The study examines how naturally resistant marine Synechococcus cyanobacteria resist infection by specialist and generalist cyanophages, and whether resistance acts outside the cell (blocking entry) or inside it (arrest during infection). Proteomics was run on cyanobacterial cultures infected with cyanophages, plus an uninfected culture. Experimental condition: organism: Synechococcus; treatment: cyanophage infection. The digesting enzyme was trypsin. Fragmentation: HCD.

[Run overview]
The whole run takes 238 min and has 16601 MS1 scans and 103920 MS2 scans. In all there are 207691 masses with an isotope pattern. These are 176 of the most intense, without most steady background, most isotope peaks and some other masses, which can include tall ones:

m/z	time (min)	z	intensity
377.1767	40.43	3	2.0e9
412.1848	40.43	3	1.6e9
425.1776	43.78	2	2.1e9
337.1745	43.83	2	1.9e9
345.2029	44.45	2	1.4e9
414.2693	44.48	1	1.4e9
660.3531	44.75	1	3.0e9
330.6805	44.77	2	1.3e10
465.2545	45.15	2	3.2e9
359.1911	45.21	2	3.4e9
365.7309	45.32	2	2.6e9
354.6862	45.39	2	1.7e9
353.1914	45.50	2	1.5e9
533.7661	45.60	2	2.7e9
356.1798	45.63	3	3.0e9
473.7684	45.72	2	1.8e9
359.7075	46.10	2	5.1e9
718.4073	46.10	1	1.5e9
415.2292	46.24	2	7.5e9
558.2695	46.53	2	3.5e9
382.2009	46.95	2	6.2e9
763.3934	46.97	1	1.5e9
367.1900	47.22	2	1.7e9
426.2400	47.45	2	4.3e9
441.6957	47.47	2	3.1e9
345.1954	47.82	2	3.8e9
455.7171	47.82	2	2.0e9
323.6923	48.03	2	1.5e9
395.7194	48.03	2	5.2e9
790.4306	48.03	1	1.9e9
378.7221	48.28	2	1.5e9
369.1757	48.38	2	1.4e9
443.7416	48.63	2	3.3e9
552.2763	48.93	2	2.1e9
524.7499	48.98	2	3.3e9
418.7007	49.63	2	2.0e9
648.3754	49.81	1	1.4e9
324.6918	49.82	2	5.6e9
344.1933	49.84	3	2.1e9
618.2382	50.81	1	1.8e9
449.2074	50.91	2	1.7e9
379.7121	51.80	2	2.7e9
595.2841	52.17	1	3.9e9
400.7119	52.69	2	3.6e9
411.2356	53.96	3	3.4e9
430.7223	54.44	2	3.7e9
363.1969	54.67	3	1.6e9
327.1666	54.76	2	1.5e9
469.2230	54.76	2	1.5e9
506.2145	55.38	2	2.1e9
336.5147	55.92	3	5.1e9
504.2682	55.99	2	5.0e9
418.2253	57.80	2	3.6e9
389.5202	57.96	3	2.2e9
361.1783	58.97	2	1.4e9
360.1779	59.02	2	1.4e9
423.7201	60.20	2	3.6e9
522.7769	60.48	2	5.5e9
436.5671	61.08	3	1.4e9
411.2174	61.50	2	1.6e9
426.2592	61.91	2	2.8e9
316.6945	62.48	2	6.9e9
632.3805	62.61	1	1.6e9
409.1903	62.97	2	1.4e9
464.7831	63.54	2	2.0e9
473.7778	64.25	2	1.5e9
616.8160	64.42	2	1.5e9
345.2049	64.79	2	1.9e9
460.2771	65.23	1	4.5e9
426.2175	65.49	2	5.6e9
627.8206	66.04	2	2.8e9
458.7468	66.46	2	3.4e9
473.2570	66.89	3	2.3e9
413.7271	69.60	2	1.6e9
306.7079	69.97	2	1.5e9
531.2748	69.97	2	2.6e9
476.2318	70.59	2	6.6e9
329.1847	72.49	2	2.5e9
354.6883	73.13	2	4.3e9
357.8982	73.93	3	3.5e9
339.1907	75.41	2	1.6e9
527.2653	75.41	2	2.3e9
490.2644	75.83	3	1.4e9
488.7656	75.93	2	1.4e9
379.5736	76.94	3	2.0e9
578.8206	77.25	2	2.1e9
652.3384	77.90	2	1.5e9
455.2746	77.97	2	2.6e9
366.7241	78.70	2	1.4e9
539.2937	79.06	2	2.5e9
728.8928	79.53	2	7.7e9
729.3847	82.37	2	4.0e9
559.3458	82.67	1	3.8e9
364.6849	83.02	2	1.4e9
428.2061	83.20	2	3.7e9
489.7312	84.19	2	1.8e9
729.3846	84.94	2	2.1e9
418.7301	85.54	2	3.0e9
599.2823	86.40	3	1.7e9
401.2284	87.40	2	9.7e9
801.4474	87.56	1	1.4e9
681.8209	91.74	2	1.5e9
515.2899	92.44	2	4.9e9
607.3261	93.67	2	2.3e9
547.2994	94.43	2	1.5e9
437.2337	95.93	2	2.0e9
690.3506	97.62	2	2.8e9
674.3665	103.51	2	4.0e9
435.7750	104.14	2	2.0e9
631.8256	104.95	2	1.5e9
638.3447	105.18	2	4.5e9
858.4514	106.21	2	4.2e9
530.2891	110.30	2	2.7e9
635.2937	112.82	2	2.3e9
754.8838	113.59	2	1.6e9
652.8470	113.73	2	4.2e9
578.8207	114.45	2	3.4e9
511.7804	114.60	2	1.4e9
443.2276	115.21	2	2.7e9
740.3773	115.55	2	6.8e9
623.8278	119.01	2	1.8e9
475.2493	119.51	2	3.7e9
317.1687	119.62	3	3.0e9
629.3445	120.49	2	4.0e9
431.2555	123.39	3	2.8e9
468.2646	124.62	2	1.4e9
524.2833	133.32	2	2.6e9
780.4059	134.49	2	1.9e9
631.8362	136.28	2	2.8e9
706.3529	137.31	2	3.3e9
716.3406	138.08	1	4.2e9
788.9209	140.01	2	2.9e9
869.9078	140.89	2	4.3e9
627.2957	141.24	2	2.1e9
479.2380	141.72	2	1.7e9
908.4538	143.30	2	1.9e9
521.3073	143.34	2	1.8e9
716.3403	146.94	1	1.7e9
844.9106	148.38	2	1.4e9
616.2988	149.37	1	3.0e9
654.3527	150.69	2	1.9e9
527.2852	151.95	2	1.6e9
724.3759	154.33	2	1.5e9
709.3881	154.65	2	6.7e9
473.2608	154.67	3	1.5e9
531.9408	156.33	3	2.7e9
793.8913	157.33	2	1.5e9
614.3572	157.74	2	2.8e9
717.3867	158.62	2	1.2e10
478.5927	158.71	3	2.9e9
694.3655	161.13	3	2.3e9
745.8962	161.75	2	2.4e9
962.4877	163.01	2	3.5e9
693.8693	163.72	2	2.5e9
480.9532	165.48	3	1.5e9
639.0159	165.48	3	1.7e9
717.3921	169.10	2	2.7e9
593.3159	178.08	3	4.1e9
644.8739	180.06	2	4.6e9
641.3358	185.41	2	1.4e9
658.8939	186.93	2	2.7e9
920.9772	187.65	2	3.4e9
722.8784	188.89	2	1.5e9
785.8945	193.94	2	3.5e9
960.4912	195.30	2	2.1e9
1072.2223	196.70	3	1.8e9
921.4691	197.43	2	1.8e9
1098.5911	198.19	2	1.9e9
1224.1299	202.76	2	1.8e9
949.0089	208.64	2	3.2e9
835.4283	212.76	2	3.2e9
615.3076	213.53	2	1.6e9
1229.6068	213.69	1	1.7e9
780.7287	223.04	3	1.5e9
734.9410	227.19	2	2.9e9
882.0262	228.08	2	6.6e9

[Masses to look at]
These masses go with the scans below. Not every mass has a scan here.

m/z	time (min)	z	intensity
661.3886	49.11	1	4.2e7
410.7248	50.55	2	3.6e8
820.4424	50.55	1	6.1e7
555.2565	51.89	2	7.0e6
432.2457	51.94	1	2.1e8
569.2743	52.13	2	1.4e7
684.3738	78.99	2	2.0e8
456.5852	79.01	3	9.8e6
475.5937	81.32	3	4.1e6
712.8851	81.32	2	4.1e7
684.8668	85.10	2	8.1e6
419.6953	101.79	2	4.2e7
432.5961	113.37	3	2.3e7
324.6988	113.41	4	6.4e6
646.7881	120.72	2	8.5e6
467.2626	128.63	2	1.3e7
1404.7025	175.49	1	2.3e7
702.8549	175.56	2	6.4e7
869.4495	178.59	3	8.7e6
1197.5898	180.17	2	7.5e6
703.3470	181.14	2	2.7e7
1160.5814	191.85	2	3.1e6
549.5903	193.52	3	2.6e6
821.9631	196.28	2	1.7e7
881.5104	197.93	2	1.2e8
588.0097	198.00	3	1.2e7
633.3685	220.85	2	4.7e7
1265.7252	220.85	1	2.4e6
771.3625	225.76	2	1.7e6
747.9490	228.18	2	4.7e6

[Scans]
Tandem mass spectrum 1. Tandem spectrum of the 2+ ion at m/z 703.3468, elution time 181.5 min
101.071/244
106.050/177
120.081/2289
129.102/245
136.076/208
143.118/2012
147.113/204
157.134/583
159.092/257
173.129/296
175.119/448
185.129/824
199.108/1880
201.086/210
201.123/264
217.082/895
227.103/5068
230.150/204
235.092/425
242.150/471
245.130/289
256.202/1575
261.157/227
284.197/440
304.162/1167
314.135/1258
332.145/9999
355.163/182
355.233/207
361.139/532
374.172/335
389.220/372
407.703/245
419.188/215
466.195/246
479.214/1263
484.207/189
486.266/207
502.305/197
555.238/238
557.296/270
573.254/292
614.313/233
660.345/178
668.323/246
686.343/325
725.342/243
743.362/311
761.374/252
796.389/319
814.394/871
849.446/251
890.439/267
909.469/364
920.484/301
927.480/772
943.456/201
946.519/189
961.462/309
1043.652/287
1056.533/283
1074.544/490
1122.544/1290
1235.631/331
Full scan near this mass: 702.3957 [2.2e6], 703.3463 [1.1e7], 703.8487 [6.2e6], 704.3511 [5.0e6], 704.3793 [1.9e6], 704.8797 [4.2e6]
Proposed sequence: LAEGN[Deamidated]SIQLFPES
Posterior probability: 0.95
Assignments: [(106.050, "y1"), (235.092, "y2"), (332.145, "y3"), (479.214, "y4"), (920.484, "y8"), (185.129, "b2"), (573.254, "b6"), (686.343, "b7"), (814.394, "b8"), (927.480, "b9"), (1074.544, "b10"), (217.082, "y2-H2O"), (314.135, "y3-H2O"), (555.238, "b6-H2O"), (668.323, "b7-H2O"), (796.389, "b8-H2O"), (909.469, "b9-H2O"), (1056.533, "b10-H2O"), (157.134, "a2"), (173.129, "SI-CO internal"), (199.108, "PE-CO internal"), (201.086, "AE internal"), (201.123, "SI internal"), (227.103, "PE internal"), (242.150, "IQ internal"), (245.130, "FP internal"), (355.233, "IQL internal"), (374.172, "FPE internal"), (389.220, "QLF internal"), (502.305, "IQLF internal"), (101.071, "immonium Q"), (120.081, "immonium F")]

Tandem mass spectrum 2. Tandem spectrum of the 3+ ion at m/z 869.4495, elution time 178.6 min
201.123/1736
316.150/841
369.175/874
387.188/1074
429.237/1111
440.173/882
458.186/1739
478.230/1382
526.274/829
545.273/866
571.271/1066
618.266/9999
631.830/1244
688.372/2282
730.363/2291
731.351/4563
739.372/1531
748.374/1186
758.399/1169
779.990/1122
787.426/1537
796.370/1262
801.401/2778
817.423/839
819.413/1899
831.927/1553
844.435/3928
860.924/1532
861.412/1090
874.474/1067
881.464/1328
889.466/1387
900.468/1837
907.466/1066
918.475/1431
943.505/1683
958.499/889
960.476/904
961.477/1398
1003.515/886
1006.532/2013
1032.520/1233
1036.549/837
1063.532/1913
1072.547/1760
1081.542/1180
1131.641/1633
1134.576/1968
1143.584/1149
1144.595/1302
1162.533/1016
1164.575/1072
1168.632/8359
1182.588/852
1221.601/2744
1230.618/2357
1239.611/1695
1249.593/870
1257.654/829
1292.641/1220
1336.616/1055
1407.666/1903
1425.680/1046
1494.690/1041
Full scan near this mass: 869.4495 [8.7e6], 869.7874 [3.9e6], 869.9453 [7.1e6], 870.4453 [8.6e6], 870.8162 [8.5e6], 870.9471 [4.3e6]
Proposed sequence: ELRPDQPAVQQLSAEVLLPAC[Carbamidomethyl]DR picked at isotope +1
Posterior probability: 0.99
Assignments: [(618.266, "y5"), (731.351, "y6"), (844.435, "y7"), (943.505, "y8"), (1072.547, "y9"), (1143.584, "y10"), (1230.618, "y11"), (739.372, "b6"), (907.466, "b8"), (1006.532, "b9"), (631.830, "b11 2+"), (688.372, "b12 2+"), (831.927, "b15 2+"), (881.464, "b16 2+"), (758.399, "b14-H2O 2+"), (387.188, "SAEV internal"), (1144.595, "y10 iso1")]

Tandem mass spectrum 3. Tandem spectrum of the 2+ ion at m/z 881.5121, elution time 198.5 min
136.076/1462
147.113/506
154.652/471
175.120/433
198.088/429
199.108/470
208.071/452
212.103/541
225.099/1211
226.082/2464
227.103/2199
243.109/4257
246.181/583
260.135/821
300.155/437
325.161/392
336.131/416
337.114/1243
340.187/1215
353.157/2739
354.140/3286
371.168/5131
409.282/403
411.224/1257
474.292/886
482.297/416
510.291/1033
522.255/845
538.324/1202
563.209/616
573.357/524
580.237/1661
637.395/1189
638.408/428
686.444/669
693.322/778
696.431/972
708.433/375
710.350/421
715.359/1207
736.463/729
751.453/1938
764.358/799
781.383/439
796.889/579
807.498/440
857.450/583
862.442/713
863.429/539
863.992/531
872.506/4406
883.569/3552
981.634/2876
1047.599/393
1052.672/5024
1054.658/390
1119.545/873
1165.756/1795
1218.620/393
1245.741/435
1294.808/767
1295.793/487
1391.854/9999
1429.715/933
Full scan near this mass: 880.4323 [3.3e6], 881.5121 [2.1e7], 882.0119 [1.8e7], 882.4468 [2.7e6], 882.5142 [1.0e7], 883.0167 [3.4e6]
Proposed sequence: QNQPEIAVPVLVEVVK
Posterior probability: 0.99
Assignments: [(147.113, "y1"), (246.181, "y2"), (474.292, "y4"), (573.357, "y5"), (686.444, "y6"), (981.634, "y9"), (1052.672, "y10"), (1165.756, "y11"), (1294.808, "y12"), (1391.854, "y13"), (696.431, "y13 2+"), (243.109, "b2"), (371.168, "b3"), (710.350, "b6"), (781.383, "b7"), (751.453, "y14-H2O 2+"), (225.099, "b2-H2O"), (226.082, "b2-NH3"), (353.157, "b3-H2O"), (354.140, "b3-NH3"), (580.237, "b5-NH3"), (693.322, "b6-NH3"), (764.358, "b7-NH3"), (862.442, "b8-H2O"), (863.429, "b8-NH3"), (872.506, "precursor-H2O 2+"), (199.108, "PE-CO internal"), (227.103, "PE internal"), (340.187, "PEI internal"), (409.282, "VPVL internal"), (411.224, "PEIA internal"), (510.291, "PEIAV internal"), (538.324, "PVLVE internal"), (637.395, "PVLVEV internal")]
Likely interfering peptide: GIYPNVDFYSGLVYR, 2+, precursor 881.94. Ions: y1 175.120, y7 857.450, y9 1119.545, y10 1218.620, y12 1429.715

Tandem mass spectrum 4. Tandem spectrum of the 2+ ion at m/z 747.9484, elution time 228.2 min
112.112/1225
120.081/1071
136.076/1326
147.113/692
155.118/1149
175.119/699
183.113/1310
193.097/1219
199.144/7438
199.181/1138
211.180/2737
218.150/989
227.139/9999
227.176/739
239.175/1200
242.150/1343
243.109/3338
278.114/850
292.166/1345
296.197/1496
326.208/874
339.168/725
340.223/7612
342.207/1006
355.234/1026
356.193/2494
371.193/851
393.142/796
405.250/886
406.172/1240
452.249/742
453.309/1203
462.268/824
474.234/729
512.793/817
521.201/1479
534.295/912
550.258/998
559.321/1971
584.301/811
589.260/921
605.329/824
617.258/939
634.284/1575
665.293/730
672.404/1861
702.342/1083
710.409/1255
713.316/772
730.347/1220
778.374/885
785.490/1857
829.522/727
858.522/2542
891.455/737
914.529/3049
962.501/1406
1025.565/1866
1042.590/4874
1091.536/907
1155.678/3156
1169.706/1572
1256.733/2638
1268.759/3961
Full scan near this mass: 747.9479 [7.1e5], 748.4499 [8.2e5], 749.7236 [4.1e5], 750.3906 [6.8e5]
Proposed sequence: [Delta:H(2)C(2)]-TVLIQELINNIAK
Posterior probability: 0.85
Assignments: [(147.113, "y1"), (218.150, "y2"), (559.321, "y5"), (672.404, "y6"), (785.490, "y7"), (914.529, "y8"), (1042.590, "y9"), (1155.678, "y10"), (1268.759, "y11"), (227.139, "b2"), (340.223, "b3"), (453.309, "b4"), (710.409, "b6"), (1025.565, "y9-NH3"), (512.793, "y9-H2O 2+"), (199.144, "a2"), (199.181, "LI-CO internal"), (227.176, "LI internal"), (242.150, "IQ internal"), (355.234, "LIQ internal"), (371.193, "IQE internal")]

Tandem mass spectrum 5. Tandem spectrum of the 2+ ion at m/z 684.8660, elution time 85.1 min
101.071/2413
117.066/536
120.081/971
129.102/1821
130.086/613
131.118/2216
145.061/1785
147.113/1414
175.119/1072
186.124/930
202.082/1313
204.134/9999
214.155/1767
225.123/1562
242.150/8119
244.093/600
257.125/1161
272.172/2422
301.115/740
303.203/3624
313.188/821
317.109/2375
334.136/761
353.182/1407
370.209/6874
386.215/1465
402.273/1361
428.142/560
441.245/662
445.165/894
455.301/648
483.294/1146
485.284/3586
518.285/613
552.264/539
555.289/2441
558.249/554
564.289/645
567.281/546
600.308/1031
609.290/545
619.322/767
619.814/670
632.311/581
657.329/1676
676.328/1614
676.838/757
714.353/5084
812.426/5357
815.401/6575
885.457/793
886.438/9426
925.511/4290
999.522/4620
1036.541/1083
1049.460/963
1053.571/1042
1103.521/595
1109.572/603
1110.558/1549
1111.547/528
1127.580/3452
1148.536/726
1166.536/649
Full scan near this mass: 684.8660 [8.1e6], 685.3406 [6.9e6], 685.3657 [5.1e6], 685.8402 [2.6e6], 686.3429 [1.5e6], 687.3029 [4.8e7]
Proposed sequence: LQQIATGGN[Deamidated]VNPR
Posterior probability: 0.99
Assignments: [(175.119, "y1"), (272.172, "y2"), (386.215, "y3"), (485.284, "y4"), (600.308, "y5"), (657.329, "y6"), (714.353, "y7"), (815.401, "y8"), (886.438, "y9"), (999.522, "y10"), (1127.580, "y11"), (564.289, "y11 2+"), (242.150, "b2"), (370.209, "b3"), (483.294, "b4"), (1109.572, "y11-H2O"), (1110.558, "y11-NH3"), (555.289, "y11-H2O 2+"), (619.322, "y12-H2O 2+"), (619.814, "y12-NH3 2+"), (225.123, "b2-NH3"), (353.182, "b3-NH3"), (214.155, "a2"), (455.301, "a4"), (257.125, "QQ internal"), (313.188, "QIA internal"), (441.245, "QQIA internal"), (101.071, "immonium Q")]

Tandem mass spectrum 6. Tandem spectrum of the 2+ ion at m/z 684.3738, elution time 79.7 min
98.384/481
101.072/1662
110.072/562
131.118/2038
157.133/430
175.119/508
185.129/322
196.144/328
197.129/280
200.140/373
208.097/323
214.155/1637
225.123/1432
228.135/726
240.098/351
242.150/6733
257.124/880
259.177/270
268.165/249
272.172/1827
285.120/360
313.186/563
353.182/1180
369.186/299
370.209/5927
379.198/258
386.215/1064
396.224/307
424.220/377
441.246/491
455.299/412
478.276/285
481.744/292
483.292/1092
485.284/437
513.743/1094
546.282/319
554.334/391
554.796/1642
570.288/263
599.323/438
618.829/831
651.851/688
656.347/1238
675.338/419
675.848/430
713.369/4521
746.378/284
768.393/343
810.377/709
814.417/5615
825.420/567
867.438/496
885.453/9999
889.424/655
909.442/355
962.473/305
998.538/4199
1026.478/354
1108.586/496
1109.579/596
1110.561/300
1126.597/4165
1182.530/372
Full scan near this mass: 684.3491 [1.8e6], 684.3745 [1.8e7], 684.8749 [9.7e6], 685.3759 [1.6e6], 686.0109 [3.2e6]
Against scan 5, this peptide measures about 0.98 Da lighter. Recurring here: that scan's b2, b3, b4, y1, y2, y3 and y4. Shifted by that mass: scan 5's y5 to 599.323, y6 to 656.347, y7 to 713.369, y8 to 814.417, y9 to 885.453.
Proposed sequence: LQQIATGGNVNPR
Posterior probability: 0.99
Assignments: [(175.119, "y1"), (272.172, "y2"), (386.215, "y3"), (485.284, "y4"), (599.323, "y5"), (656.347, "y6"), (713.369, "y7"), (814.417, "y8"), (885.453, "y9"), (998.538, "y10"), (1126.597, "y11"), (242.150, "b2"), (370.209, "b3"), (483.292, "b4"), (554.334, "b5"), (369.186, "y3-NH3"), (867.438, "y9-H2O"), (1108.586, "y11-H2O"), (1109.579, "y11-NH3"), (554.796, "y11-H2O 2+"), (618.829, "y12-H2O 2+"), (225.123, "b2-NH3"), (353.182, "b3-NH3"), (214.155, "a2"), (455.299, "a4"), (157.133, "IA-CO internal"), (185.129, "IA internal"), (257.124, "QQ internal"), (313.186, "QIA internal"), (441.246, "QQIA internal"), (101.072, "immonium Q")]

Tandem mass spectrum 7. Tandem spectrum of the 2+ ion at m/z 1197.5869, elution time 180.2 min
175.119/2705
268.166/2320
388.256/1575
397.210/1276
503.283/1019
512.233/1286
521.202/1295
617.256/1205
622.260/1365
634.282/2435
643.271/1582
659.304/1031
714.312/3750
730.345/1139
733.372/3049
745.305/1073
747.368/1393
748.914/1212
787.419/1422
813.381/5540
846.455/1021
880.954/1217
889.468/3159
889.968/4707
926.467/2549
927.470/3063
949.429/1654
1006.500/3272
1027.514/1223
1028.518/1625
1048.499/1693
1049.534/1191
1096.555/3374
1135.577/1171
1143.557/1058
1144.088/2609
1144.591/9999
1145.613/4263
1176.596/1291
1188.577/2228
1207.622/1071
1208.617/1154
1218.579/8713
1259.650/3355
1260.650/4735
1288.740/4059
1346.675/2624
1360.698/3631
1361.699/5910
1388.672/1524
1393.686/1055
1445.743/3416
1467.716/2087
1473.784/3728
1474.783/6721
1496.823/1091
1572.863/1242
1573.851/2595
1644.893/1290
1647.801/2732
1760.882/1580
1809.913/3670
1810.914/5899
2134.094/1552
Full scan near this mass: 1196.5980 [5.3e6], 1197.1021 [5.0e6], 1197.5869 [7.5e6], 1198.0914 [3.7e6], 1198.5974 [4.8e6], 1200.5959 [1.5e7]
Proposed sequence: SDFGNIISDVKPDGTLITAC[Carbamidomethyl]DR
Posterior probability: 0.90
Assignments: [(175.119, "y1"), (622.260, "y5"), (1006.500, "y9"), (1218.579, "y11"), (1346.675, "y12"), (1445.743, "y13"), (1647.801, "y15"), (1760.882, "y16"), (880.954, "y16 2+"), (1096.555, "y20 2+"), (521.202, "b5"), (634.282, "b6"), (747.368, "b7"), (949.429, "b9"), (1048.499, "b10"), (1176.596, "b11"), (1388.672, "b13"), (617.256, "b6-NH3"), (730.345, "b7-NH3"), (1188.577, "precursor-H2O 2+")]

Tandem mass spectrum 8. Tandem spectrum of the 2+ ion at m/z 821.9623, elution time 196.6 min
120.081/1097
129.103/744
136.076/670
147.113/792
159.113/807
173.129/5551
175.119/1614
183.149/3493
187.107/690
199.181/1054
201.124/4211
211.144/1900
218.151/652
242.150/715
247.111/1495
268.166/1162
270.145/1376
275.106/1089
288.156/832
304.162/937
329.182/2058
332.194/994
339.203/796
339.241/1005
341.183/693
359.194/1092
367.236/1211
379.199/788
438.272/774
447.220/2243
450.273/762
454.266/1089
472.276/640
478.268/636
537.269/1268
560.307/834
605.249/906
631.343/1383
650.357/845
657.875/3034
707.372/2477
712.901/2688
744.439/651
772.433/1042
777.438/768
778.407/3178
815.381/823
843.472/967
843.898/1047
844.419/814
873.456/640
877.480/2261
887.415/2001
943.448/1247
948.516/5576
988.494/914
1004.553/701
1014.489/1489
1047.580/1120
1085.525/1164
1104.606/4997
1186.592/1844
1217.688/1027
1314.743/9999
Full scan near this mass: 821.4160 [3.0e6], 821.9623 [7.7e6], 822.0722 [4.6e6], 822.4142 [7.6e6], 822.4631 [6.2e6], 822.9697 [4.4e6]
Proposed sequence: SLQPIGVAVAGLGFGEK
Posterior probability: 0.99
Assignments: [(147.113, "y1"), (537.269, "y5"), (650.357, "y6"), (707.372, "y7"), (778.407, "y8"), (877.480, "y9"), (948.516, "y10"), (1047.580, "y11"), (1104.606, "y12"), (1217.688, "y13"), (1314.743, "y14"), (657.875, "y14 2+"), (201.124, "b2"), (329.182, "b3"), (129.103, "y1-H2O"), (712.901, "y15-H2O 2+"), (173.129, "a2"), (183.149, "PI-CO internal"), (211.144, "PI internal"), (242.150, "LQ internal"), (268.166, "PIG internal"), (339.203, "LQP internal"), (367.236, "PIGV internal"), (438.272, "PIGVA internal"), (120.081, "immonium F")]

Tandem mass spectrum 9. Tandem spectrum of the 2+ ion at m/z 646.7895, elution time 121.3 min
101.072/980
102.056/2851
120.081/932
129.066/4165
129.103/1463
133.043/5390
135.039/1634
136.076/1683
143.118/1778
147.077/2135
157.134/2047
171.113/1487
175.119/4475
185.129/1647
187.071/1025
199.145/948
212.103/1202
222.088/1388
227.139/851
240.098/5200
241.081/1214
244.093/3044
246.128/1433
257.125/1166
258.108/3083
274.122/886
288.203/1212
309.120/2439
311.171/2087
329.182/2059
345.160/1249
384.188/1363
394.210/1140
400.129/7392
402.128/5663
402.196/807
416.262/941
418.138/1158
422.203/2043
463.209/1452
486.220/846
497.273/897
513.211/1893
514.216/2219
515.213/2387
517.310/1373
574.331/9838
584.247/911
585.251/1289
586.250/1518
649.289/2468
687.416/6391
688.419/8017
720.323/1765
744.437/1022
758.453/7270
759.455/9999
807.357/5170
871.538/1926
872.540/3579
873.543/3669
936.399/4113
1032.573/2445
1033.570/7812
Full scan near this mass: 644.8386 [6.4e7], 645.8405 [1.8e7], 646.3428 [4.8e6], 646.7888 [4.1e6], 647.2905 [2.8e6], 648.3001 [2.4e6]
Proposed sequence: ADGLESAWC[Carbamidomethyl]QR
Posterior probability: 0.90
Assignments: [(175.119, "y1"), (463.209, "y3"), (649.289, "y4"), (720.323, "y5"), (807.357, "y6"), (936.399, "y7"), (187.071, "b2"), (244.093, "b3"), (486.220, "b5"), (101.072, "immonium Q"), (102.056, "immonium E"), (133.043, "immonium C(cam)")]

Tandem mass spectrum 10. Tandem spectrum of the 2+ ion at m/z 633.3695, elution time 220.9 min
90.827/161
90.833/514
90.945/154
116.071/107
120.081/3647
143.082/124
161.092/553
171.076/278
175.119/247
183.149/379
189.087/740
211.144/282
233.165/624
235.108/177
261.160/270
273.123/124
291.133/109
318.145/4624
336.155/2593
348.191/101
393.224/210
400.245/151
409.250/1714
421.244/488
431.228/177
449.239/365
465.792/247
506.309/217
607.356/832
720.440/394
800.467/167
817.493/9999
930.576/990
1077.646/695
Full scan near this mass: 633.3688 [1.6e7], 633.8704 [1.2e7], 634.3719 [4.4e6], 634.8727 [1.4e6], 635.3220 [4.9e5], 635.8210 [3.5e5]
Proposed sequence: TSFLPITLFAR
Posterior probability: 0.99
Assignments: [(175.119, "y1"), (393.224, "y3"), (506.309, "y4"), (607.356, "y5"), (720.440, "y6"), (817.493, "y7"), (409.250, "y7 2+"), (930.576, "y8"), (465.792, "y8 2+"), (1077.646, "y9"), (189.087, "b2"), (336.155, "b3"), (449.239, "b4"), (800.467, "y7-NH3"), (400.245, "y7-H2O 2+"), (171.076, "b2-H2O"), (318.145, "b3-H2O"), (431.228, "b4-H2O"), (161.092, "a2"), (421.244, "a4"), (183.149, "LP-CO internal"), (211.144, "LP internal"), (233.165, "FL-CO internal"), (235.108, "SF internal"), (261.160, "FL internal"), (348.191, "SFL internal"), (120.081, "immonium F")]

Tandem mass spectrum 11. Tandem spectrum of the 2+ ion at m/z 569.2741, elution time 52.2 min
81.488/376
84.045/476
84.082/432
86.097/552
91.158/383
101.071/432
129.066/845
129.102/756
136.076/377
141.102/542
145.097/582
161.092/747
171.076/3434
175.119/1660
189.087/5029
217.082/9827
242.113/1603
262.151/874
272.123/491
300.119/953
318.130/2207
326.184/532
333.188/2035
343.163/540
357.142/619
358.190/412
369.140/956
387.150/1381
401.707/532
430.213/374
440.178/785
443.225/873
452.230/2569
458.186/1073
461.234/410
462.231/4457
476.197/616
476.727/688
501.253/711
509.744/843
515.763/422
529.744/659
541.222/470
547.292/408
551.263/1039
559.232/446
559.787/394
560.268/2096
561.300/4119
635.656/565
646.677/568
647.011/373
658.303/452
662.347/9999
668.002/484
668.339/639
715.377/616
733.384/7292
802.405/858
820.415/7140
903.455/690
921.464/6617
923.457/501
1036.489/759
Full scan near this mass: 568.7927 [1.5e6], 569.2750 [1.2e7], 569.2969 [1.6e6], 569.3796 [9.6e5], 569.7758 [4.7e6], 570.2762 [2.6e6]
Proposed sequence: TDTSATVEASR
Posterior probability: 0.99
Assignments: [(175.119, "y1"), (262.151, "y2"), (333.188, "y3"), (462.231, "y4"), (561.300, "y5"), (662.347, "y6"), (733.384, "y7"), (820.415, "y8"), (921.464, "y9"), (461.234, "y9 2+"), (1036.489, "y10"), (217.082, "b2"), (318.130, "b3"), (476.197, "b5"), (715.377, "y7-H2O"), (358.190, "y7-H2O 2+"), (802.405, "y8-H2O"), (401.707, "y8-H2O 2+"), (903.455, "y9-H2O"), (452.230, "y9-H2O 2+"), (509.744, "y10-H2O 2+"), (300.119, "b3-H2O"), (387.150, "b4-H2O"), (458.186, "b5-H2O"), (559.232, "b6-H2O"), (658.303, "b7-H2O"), (189.087, "a2"), (560.268, "precursor-H2O 2+"), (84.045, "immonium E-H2O")]

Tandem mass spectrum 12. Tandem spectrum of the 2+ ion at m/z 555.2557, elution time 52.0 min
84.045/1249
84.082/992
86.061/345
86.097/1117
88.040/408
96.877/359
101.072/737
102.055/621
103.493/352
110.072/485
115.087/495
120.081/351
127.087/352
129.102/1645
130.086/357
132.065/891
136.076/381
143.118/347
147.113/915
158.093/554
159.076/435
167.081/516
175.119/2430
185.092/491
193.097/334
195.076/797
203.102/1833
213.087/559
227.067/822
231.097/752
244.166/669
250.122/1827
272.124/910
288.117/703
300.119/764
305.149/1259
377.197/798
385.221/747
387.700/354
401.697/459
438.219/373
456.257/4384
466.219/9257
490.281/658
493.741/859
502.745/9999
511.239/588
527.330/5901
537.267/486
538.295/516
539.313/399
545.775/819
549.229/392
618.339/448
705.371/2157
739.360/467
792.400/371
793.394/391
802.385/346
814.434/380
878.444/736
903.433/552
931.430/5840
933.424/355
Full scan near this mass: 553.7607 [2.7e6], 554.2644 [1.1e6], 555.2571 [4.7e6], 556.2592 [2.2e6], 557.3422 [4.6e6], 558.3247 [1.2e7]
Proposed sequence: unidentified

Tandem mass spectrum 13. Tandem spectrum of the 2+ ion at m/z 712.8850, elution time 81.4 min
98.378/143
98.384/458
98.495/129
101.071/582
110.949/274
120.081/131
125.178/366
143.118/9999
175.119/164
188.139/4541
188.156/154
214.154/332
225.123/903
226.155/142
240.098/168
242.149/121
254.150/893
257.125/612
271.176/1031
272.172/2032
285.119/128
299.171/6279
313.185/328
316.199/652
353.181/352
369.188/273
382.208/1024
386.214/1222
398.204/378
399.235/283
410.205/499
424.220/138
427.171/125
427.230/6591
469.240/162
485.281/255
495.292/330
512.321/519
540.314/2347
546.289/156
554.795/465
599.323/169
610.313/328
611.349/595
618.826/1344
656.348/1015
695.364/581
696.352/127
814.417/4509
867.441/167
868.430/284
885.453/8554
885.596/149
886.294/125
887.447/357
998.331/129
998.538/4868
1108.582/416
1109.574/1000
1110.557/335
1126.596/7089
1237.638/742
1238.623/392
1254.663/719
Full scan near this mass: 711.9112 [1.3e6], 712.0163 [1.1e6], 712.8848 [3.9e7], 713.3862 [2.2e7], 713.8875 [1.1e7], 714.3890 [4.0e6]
Against scan 6, this peptide measures about 57.02 Da heavier. Recurring here: scan 6's y3, y4, y5, y6, y8, y9, y10 and y11. Shifted by that mass: that scan's b2 to 299.171, b3 to 427.230, b4 to 540.314, b5 to 611.349.
Proposed sequence: [Carbamidomethyl]-LQQIATGGNVNPR
Posterior probability: 0.85
Assignments: [(175.119, "y1"), (272.172, "y2"), (386.214, "y3"), (485.281, "y4"), (599.323, "y5"), (656.348, "y6"), (814.417, "y8"), (885.453, "y9"), (998.538, "y10"), (1126.596, "y11"), (1254.663, "y12"), (299.171, "b2"), (427.230, "b3"), (540.314, "b4"), (611.349, "b5"), (369.188, "y3-NH3"), (867.441, "y9-H2O"), (868.430, "y9-NH3"), (1108.582, "y11-H2O"), (1109.574, "y11-NH3"), (554.795, "y11-H2O 2+"), (1237.638, "y12-NH3"), (618.826, "y12-H2O 2+"), (410.205, "b3-NH3"), (143.118, "a1"), (271.176, "a2"), (399.235, "a3"), (512.321, "a4"), (214.154, "QI-CO internal"), (242.149, "QI internal"), (257.125, "QQ internal"), (313.185, "QIA internal"), (101.071, "immonium Q")]

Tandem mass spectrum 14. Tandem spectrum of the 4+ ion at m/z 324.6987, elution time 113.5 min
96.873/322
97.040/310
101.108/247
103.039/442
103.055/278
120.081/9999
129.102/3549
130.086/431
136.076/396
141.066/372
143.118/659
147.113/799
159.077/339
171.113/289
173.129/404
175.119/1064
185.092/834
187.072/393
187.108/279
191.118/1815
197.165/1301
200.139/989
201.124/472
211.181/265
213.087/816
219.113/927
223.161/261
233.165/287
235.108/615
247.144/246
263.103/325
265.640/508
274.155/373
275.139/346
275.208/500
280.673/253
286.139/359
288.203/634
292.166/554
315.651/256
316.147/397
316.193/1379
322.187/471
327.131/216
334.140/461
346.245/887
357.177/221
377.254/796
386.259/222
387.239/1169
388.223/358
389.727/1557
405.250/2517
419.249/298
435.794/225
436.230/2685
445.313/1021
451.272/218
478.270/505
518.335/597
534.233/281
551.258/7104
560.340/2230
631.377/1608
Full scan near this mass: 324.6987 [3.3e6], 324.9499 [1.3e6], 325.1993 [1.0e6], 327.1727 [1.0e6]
Proposed sequence: KYLLFADVAKK
Posterior probability: 0.99
Assignments: [(147.113, "y1"), (275.208, "y2"), (346.245, "y3"), (445.313, "y4"), (223.161, "y4 2+"), (560.340, "y5"), (280.673, "y5 2+"), (631.377, "y6"), (316.193, "y6 2+"), (389.727, "y7 2+"), (292.166, "b2"), (405.250, "b3"), (518.335, "b4"), (129.102, "y1-H2O"), (130.086, "y1-NH3"), (274.155, "b2-H2O"), (275.139, "b2-NH3"), (387.239, "b3-H2O"), (388.223, "b3-NH3"), (101.108, "a1"), (377.254, "a3"), (143.118, "VA-CO internal"), (159.077, "AD-CO internal"), (171.113, "VA internal"), (187.072, "AD internal"), (191.118, "FA-CO internal"), (200.139, "AK internal"), (219.113, "FA internal"), (286.139, "ADV internal"), (334.140, "FAD internal"), (357.177, "ADVA internal"), (120.081, "immonium F"), (136.076, "immonium Y")]

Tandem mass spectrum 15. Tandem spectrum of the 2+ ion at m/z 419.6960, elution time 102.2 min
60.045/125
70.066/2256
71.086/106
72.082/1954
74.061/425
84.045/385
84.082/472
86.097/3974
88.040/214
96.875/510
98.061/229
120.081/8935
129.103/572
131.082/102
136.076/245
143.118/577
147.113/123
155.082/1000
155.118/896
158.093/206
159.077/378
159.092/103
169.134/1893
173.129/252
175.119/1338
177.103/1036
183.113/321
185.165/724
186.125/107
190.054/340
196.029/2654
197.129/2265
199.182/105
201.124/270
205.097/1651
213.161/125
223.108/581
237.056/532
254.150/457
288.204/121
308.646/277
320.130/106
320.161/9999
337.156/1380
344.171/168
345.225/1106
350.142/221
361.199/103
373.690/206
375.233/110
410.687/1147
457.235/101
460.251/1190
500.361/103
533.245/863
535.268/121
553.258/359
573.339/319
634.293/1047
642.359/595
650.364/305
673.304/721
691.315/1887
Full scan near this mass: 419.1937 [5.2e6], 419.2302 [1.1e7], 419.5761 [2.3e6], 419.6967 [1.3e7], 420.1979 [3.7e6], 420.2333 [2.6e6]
Proposed sequence: FGTDGWR
Posterior probability: 0.99
Assignments: [(175.119, "y1"), (361.199, "y2"), (533.245, "y4"), (634.293, "y5"), (691.315, "y6"), (205.097, "b2"), (158.093, "y1-NH3"), (344.171, "y2-NH3"), (308.646, "y5-H2O 2+"), (673.304, "y6-H2O"), (337.156, "y6-H2O 2+"), (177.103, "a2"), (410.687, "precursor-H2O 2+"), (74.061, "immonium T"), (88.040, "immonium D"), (120.081, "immonium F"), (159.092, "immonium W")]

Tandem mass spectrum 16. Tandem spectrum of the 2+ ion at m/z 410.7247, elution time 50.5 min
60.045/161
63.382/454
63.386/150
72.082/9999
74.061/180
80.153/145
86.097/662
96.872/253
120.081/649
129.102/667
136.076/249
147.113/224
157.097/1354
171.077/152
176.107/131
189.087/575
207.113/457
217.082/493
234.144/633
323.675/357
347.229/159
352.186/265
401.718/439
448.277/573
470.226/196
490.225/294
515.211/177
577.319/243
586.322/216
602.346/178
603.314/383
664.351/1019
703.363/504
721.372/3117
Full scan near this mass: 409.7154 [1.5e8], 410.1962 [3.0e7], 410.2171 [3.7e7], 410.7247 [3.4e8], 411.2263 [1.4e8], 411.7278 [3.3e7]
Proposed sequence: VGSETLSK
Posterior probability: 0.99
Assignments: [(147.113, "y1"), (234.144, "y2"), (347.229, "y3"), (448.277, "y4"), (577.319, "y5"), (664.351, "y6"), (721.372, "y7"), (157.097, "b2"), (323.675, "y6-H2O 2+"), (703.363, "y7-H2O"), (352.186, "y7-H2O 2+"), (129.102, "a2"), (401.718, "precursor-H2O 2+"), (189.087, "SE-CO internal"), (217.082, "SE internal"), (60.045, "immonium S"), (72.082, "immonium V"), (74.061, "immonium T"), (86.097, "immonium L/I")]

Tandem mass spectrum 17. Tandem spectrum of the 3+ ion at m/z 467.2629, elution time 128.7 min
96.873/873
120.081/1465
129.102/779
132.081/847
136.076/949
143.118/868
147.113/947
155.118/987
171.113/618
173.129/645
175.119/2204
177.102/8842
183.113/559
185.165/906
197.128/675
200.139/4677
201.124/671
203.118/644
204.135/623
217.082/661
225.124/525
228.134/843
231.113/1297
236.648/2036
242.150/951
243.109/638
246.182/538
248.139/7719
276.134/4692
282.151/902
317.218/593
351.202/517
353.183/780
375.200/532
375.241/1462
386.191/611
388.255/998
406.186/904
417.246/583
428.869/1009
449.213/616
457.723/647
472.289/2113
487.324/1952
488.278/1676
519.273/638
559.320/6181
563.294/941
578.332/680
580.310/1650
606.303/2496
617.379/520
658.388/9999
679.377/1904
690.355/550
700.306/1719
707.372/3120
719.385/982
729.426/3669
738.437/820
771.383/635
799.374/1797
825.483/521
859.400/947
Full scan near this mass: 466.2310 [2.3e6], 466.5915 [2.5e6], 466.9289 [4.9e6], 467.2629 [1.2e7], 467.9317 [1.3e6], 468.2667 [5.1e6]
Proposed sequence: KPDPAAVLSLC[Carbamidomethyl]AR picked at isotope +2
Posterior probability: 0.85
Assignments: [(175.119, "y1"), (406.186, "y3"), (519.273, "y4"), (606.303, "y5"), (719.385, "y6"), (580.310, "b6"), (679.377, "b7"), (488.278, "b10-NH3 2+")]

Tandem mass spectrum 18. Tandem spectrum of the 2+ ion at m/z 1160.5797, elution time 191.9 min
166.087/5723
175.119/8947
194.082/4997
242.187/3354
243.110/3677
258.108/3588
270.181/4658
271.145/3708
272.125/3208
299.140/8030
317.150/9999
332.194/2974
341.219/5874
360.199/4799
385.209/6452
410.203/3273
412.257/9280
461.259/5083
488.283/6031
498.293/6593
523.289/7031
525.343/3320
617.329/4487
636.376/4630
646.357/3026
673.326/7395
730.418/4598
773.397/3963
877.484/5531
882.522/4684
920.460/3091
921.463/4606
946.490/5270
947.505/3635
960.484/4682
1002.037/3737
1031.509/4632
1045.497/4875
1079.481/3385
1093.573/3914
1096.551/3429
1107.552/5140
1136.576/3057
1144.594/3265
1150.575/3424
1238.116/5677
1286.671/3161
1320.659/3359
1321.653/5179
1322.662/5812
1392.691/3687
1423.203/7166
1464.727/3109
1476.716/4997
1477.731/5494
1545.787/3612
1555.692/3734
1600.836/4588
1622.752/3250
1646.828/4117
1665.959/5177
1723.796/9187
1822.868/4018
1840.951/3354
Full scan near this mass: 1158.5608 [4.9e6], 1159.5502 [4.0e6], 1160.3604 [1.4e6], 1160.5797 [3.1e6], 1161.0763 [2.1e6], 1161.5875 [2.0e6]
Proposed sequence: AAELLVTDDGAQC[Carbamidomethyl]VFLEGVQGK
Posterior probability: 0.99
Assignments: [(332.194, "y3"), (488.283, "y5"), (617.329, "y6"), (730.418, "y7"), (877.484, "y8"), (1136.576, "y10"), (1392.691, "y13"), (1622.752, "y15"), (1723.796, "y16"), (1822.868, "y17"), (272.125, "b3"), (385.209, "b4"), (498.293, "b5")]

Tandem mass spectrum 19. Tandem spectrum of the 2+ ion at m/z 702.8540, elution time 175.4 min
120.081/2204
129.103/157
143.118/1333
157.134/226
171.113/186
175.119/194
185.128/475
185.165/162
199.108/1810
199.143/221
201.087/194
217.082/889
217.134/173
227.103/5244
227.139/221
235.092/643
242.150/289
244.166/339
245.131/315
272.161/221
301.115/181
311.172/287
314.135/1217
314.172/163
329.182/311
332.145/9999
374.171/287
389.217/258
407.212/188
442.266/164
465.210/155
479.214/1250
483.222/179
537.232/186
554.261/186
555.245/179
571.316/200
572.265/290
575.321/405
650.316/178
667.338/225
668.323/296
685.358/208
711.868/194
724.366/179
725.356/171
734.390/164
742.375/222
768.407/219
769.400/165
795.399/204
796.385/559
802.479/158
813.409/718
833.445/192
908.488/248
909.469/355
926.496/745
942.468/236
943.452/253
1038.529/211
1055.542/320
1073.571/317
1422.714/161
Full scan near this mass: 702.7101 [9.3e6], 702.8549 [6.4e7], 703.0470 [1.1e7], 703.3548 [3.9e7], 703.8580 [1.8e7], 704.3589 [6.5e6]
Against scan 1, this peptide measures about 0.99 Da lighter. The peaks in common include that scan's b2, y2, y3 and y4. Moved by the same mass: that scan's b6 to 572.265, b7 to 685.358, b8 to 813.409, b9 to 926.496, b10 to 1073.571.
Proposed sequence: LAEGNSIQLFPES
Posterior probability: 0.99
Assignments: [(235.092, "y2"), (332.145, "y3"), (479.214, "y4"), (833.445, "y7"), (185.128, "b2"), (314.172, "b3"), (572.265, "b6"), (685.358, "b7"), (813.409, "b8"), (926.496, "b9"), (1073.571, "b10"), (217.082, "y2-H2O"), (314.135, "y3-H2O"), (554.261, "b6-H2O"), (555.245, "b6-NH3"), (667.338, "b7-H2O"), (668.323, "b7-NH3"), (795.399, "b8-H2O"), (796.385, "b8-NH3"), (908.488, "b9-H2O"), (909.469, "b9-NH3"), (1055.542, "b10-H2O"), (157.134, "a2"), (199.108, "PE-CO internal"), (201.087, "AE internal"), (227.103, "PE internal"), (242.150, "IQ internal"), (301.115, "EGN internal"), (311.172, "SIQ-H2O internal"), (329.182, "SIQ internal"), (374.171, "FPE internal"), (389.217, "QLF internal"), (442.266, "SIQL internal"), (120.081, "immonium F")]

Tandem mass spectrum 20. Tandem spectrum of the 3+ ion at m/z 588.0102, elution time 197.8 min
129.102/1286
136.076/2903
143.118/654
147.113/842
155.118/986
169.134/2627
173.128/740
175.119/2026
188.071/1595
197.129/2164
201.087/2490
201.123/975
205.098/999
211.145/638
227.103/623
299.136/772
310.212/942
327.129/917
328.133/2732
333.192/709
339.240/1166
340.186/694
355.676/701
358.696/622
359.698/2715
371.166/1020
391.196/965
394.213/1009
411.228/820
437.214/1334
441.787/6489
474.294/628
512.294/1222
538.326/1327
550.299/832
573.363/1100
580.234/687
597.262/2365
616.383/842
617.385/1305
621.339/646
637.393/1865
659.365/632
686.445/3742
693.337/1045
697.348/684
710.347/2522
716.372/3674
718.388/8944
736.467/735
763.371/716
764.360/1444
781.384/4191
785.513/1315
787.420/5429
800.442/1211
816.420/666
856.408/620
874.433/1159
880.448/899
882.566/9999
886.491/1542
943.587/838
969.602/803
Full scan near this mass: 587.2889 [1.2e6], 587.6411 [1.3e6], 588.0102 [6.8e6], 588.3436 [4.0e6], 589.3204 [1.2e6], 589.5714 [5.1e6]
The same neutral mass as scan 3, in a different charge state. Recurring here: scan 3's b3, b6, b7, y1, y4, y5 and y6.
Proposed sequence: QNQPEIAVPVLVEVVK
Posterior probability: 0.99
Assignments: [(147.113, "y1"), (173.128, "y3 2+"), (474.294, "y4"), (573.363, "y5"), (686.445, "y6"), (785.513, "y7"), (882.566, "y8"), (441.787, "y8 2+"), (371.166, "b3"), (597.262, "b5"), (710.347, "b6"), (781.384, "b7"), (880.448, "b8"), (129.102, "y1-H2O"), (580.234, "b5-NH3"), (763.371, "b7-H2O"), (764.360, "b7-NH3"), (310.212, "PVL internal"), (340.186, "PEI internal"), (538.326, "PVLVE internal"), (637.393, "PVLVEV internal")]

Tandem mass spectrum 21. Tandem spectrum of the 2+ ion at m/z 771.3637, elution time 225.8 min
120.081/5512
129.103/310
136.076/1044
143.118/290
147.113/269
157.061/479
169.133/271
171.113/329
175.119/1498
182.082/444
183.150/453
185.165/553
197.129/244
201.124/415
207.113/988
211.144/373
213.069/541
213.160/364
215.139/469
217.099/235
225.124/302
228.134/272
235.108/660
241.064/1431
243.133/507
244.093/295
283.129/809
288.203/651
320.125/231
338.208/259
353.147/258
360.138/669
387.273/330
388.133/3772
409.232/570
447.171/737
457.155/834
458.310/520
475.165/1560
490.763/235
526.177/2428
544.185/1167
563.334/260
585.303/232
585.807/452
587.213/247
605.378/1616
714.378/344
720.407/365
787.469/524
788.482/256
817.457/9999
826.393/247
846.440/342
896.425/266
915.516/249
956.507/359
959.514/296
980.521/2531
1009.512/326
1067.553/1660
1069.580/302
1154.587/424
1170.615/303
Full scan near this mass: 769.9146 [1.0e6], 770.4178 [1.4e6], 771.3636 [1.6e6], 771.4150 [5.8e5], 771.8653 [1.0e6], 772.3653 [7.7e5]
Proposed sequence: C[Pyro-carbamidomethyl]PFSSYPDFAVLR
Posterior probability: 0.75
Assignments: [(175.119, "y1"), (288.203, "y2"), (387.273, "y3"), (458.310, "y4"), (605.378, "y5"), (720.407, "y6"), (817.457, "y7"), (409.232, "y7 2+"), (980.521, "y8"), (490.763, "y8 2+"), (1067.553, "y9"), (1154.587, "y10"), (241.064, "b2"), (388.133, "b3"), (475.165, "b4"), (457.155, "b4-H2O"), (544.185, "b5-H2O"), (213.069, "a2"), (360.138, "a3"), (447.171, "a4"), (143.118, "AV-CO internal"), (171.113, "AV internal"), (185.165, "VL-CO internal"), (207.113, "FS-CO internal"), (213.160, "VL internal"), (217.099, "FS-H2O internal"), (235.108, "FS internal"), (120.081, "immonium F"), (136.076, "immonium Y")]

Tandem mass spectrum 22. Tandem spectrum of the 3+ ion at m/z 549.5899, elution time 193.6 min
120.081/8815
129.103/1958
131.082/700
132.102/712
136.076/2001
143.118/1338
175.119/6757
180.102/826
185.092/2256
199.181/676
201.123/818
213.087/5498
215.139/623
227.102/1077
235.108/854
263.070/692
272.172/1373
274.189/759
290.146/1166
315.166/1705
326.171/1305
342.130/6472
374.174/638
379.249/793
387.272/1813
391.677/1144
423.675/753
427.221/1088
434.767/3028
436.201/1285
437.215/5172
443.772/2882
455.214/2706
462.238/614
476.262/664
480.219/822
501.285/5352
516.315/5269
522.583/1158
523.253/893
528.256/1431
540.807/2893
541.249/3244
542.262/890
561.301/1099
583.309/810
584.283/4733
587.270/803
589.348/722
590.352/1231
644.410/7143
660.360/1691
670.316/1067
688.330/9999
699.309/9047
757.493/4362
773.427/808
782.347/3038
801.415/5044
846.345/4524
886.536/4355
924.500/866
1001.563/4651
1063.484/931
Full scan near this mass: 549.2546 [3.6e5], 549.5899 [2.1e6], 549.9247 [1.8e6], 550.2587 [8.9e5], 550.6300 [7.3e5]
Proposed sequence: KGEPEFLM[Oxidation]DFFDR
Posterior probability: 0.99
Assignments: [(175.119, "y1"), (290.146, "y2"), (437.215, "y3"), (584.283, "y4"), (699.309, "y5"), (846.345, "y6"), (423.675, "y6 2+"), (480.219, "y7 2+"), (315.166, "b3"), (688.330, "b6"), (801.415, "b7"), (1063.484, "b9"), (782.347, "y6-CH4SO"), (391.677, "y6-CH4SO 2+"), (523.253, "b5-H2O"), (670.316, "b6-H2O"), (528.256, "precursor-CH4SO 3+"), (374.174, "PEF internal"), (120.081, "immonium F")]

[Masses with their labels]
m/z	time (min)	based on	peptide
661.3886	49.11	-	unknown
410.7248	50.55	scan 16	VGSETLSK
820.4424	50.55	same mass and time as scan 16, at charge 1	VGSETLSK
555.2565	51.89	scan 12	unknown
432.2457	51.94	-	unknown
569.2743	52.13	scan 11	TDTSATVEASR
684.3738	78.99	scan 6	LQQIATGGNVNPR
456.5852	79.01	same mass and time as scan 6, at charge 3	LQQIATGGNVNPR
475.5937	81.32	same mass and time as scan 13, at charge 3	[Carbamidomethyl]-LQQIATGGNVNPR
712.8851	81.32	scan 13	[Carbamidomethyl]-LQQIATGGNVNPR
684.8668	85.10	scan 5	LQQIATGGN[Deamidated]VNPR
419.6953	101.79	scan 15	FGTDGWR
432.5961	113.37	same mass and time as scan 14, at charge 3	KYLLFADVAKK
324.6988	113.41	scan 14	KYLLFADVAKK
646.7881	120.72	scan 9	ADGLESAWC[Carbamidomethyl]QR
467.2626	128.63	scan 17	KPDPAAVLSLC[Carbamidomethyl]AR picked at isotope +2
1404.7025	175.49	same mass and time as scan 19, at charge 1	LAEGNSIQLFPES
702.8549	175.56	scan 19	LAEGNSIQLFPES
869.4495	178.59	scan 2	ELRPDQPAVQQLSAEVLLPAC[Carbamidomethyl]DR picked at isotope +1
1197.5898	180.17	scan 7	SDFGNIISDVKPDGTLITAC[Carbamidomethyl]DR
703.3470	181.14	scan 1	LAEGN[Deamidated]SIQLFPES
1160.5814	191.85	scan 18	AAELLVTDDGAQC[Carbamidomethyl]VFLEGVQGK
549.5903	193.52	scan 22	KGEPEFLM[Oxidation]DFFDR
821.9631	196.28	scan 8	SLQPIGVAVAGLGFGEK
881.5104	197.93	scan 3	QNQPEIAVPVLVEVVK
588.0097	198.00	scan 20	QNQPEIAVPVLVEVVK
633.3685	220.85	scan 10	TSFLPITLFAR
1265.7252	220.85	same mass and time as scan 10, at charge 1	TSFLPITLFAR
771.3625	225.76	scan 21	C[Pyro-carbamidomethyl]PFSSYPDFAVLR (uncertain)
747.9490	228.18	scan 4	[Delta:H(2)C(2)]-TVLIQELINNIAK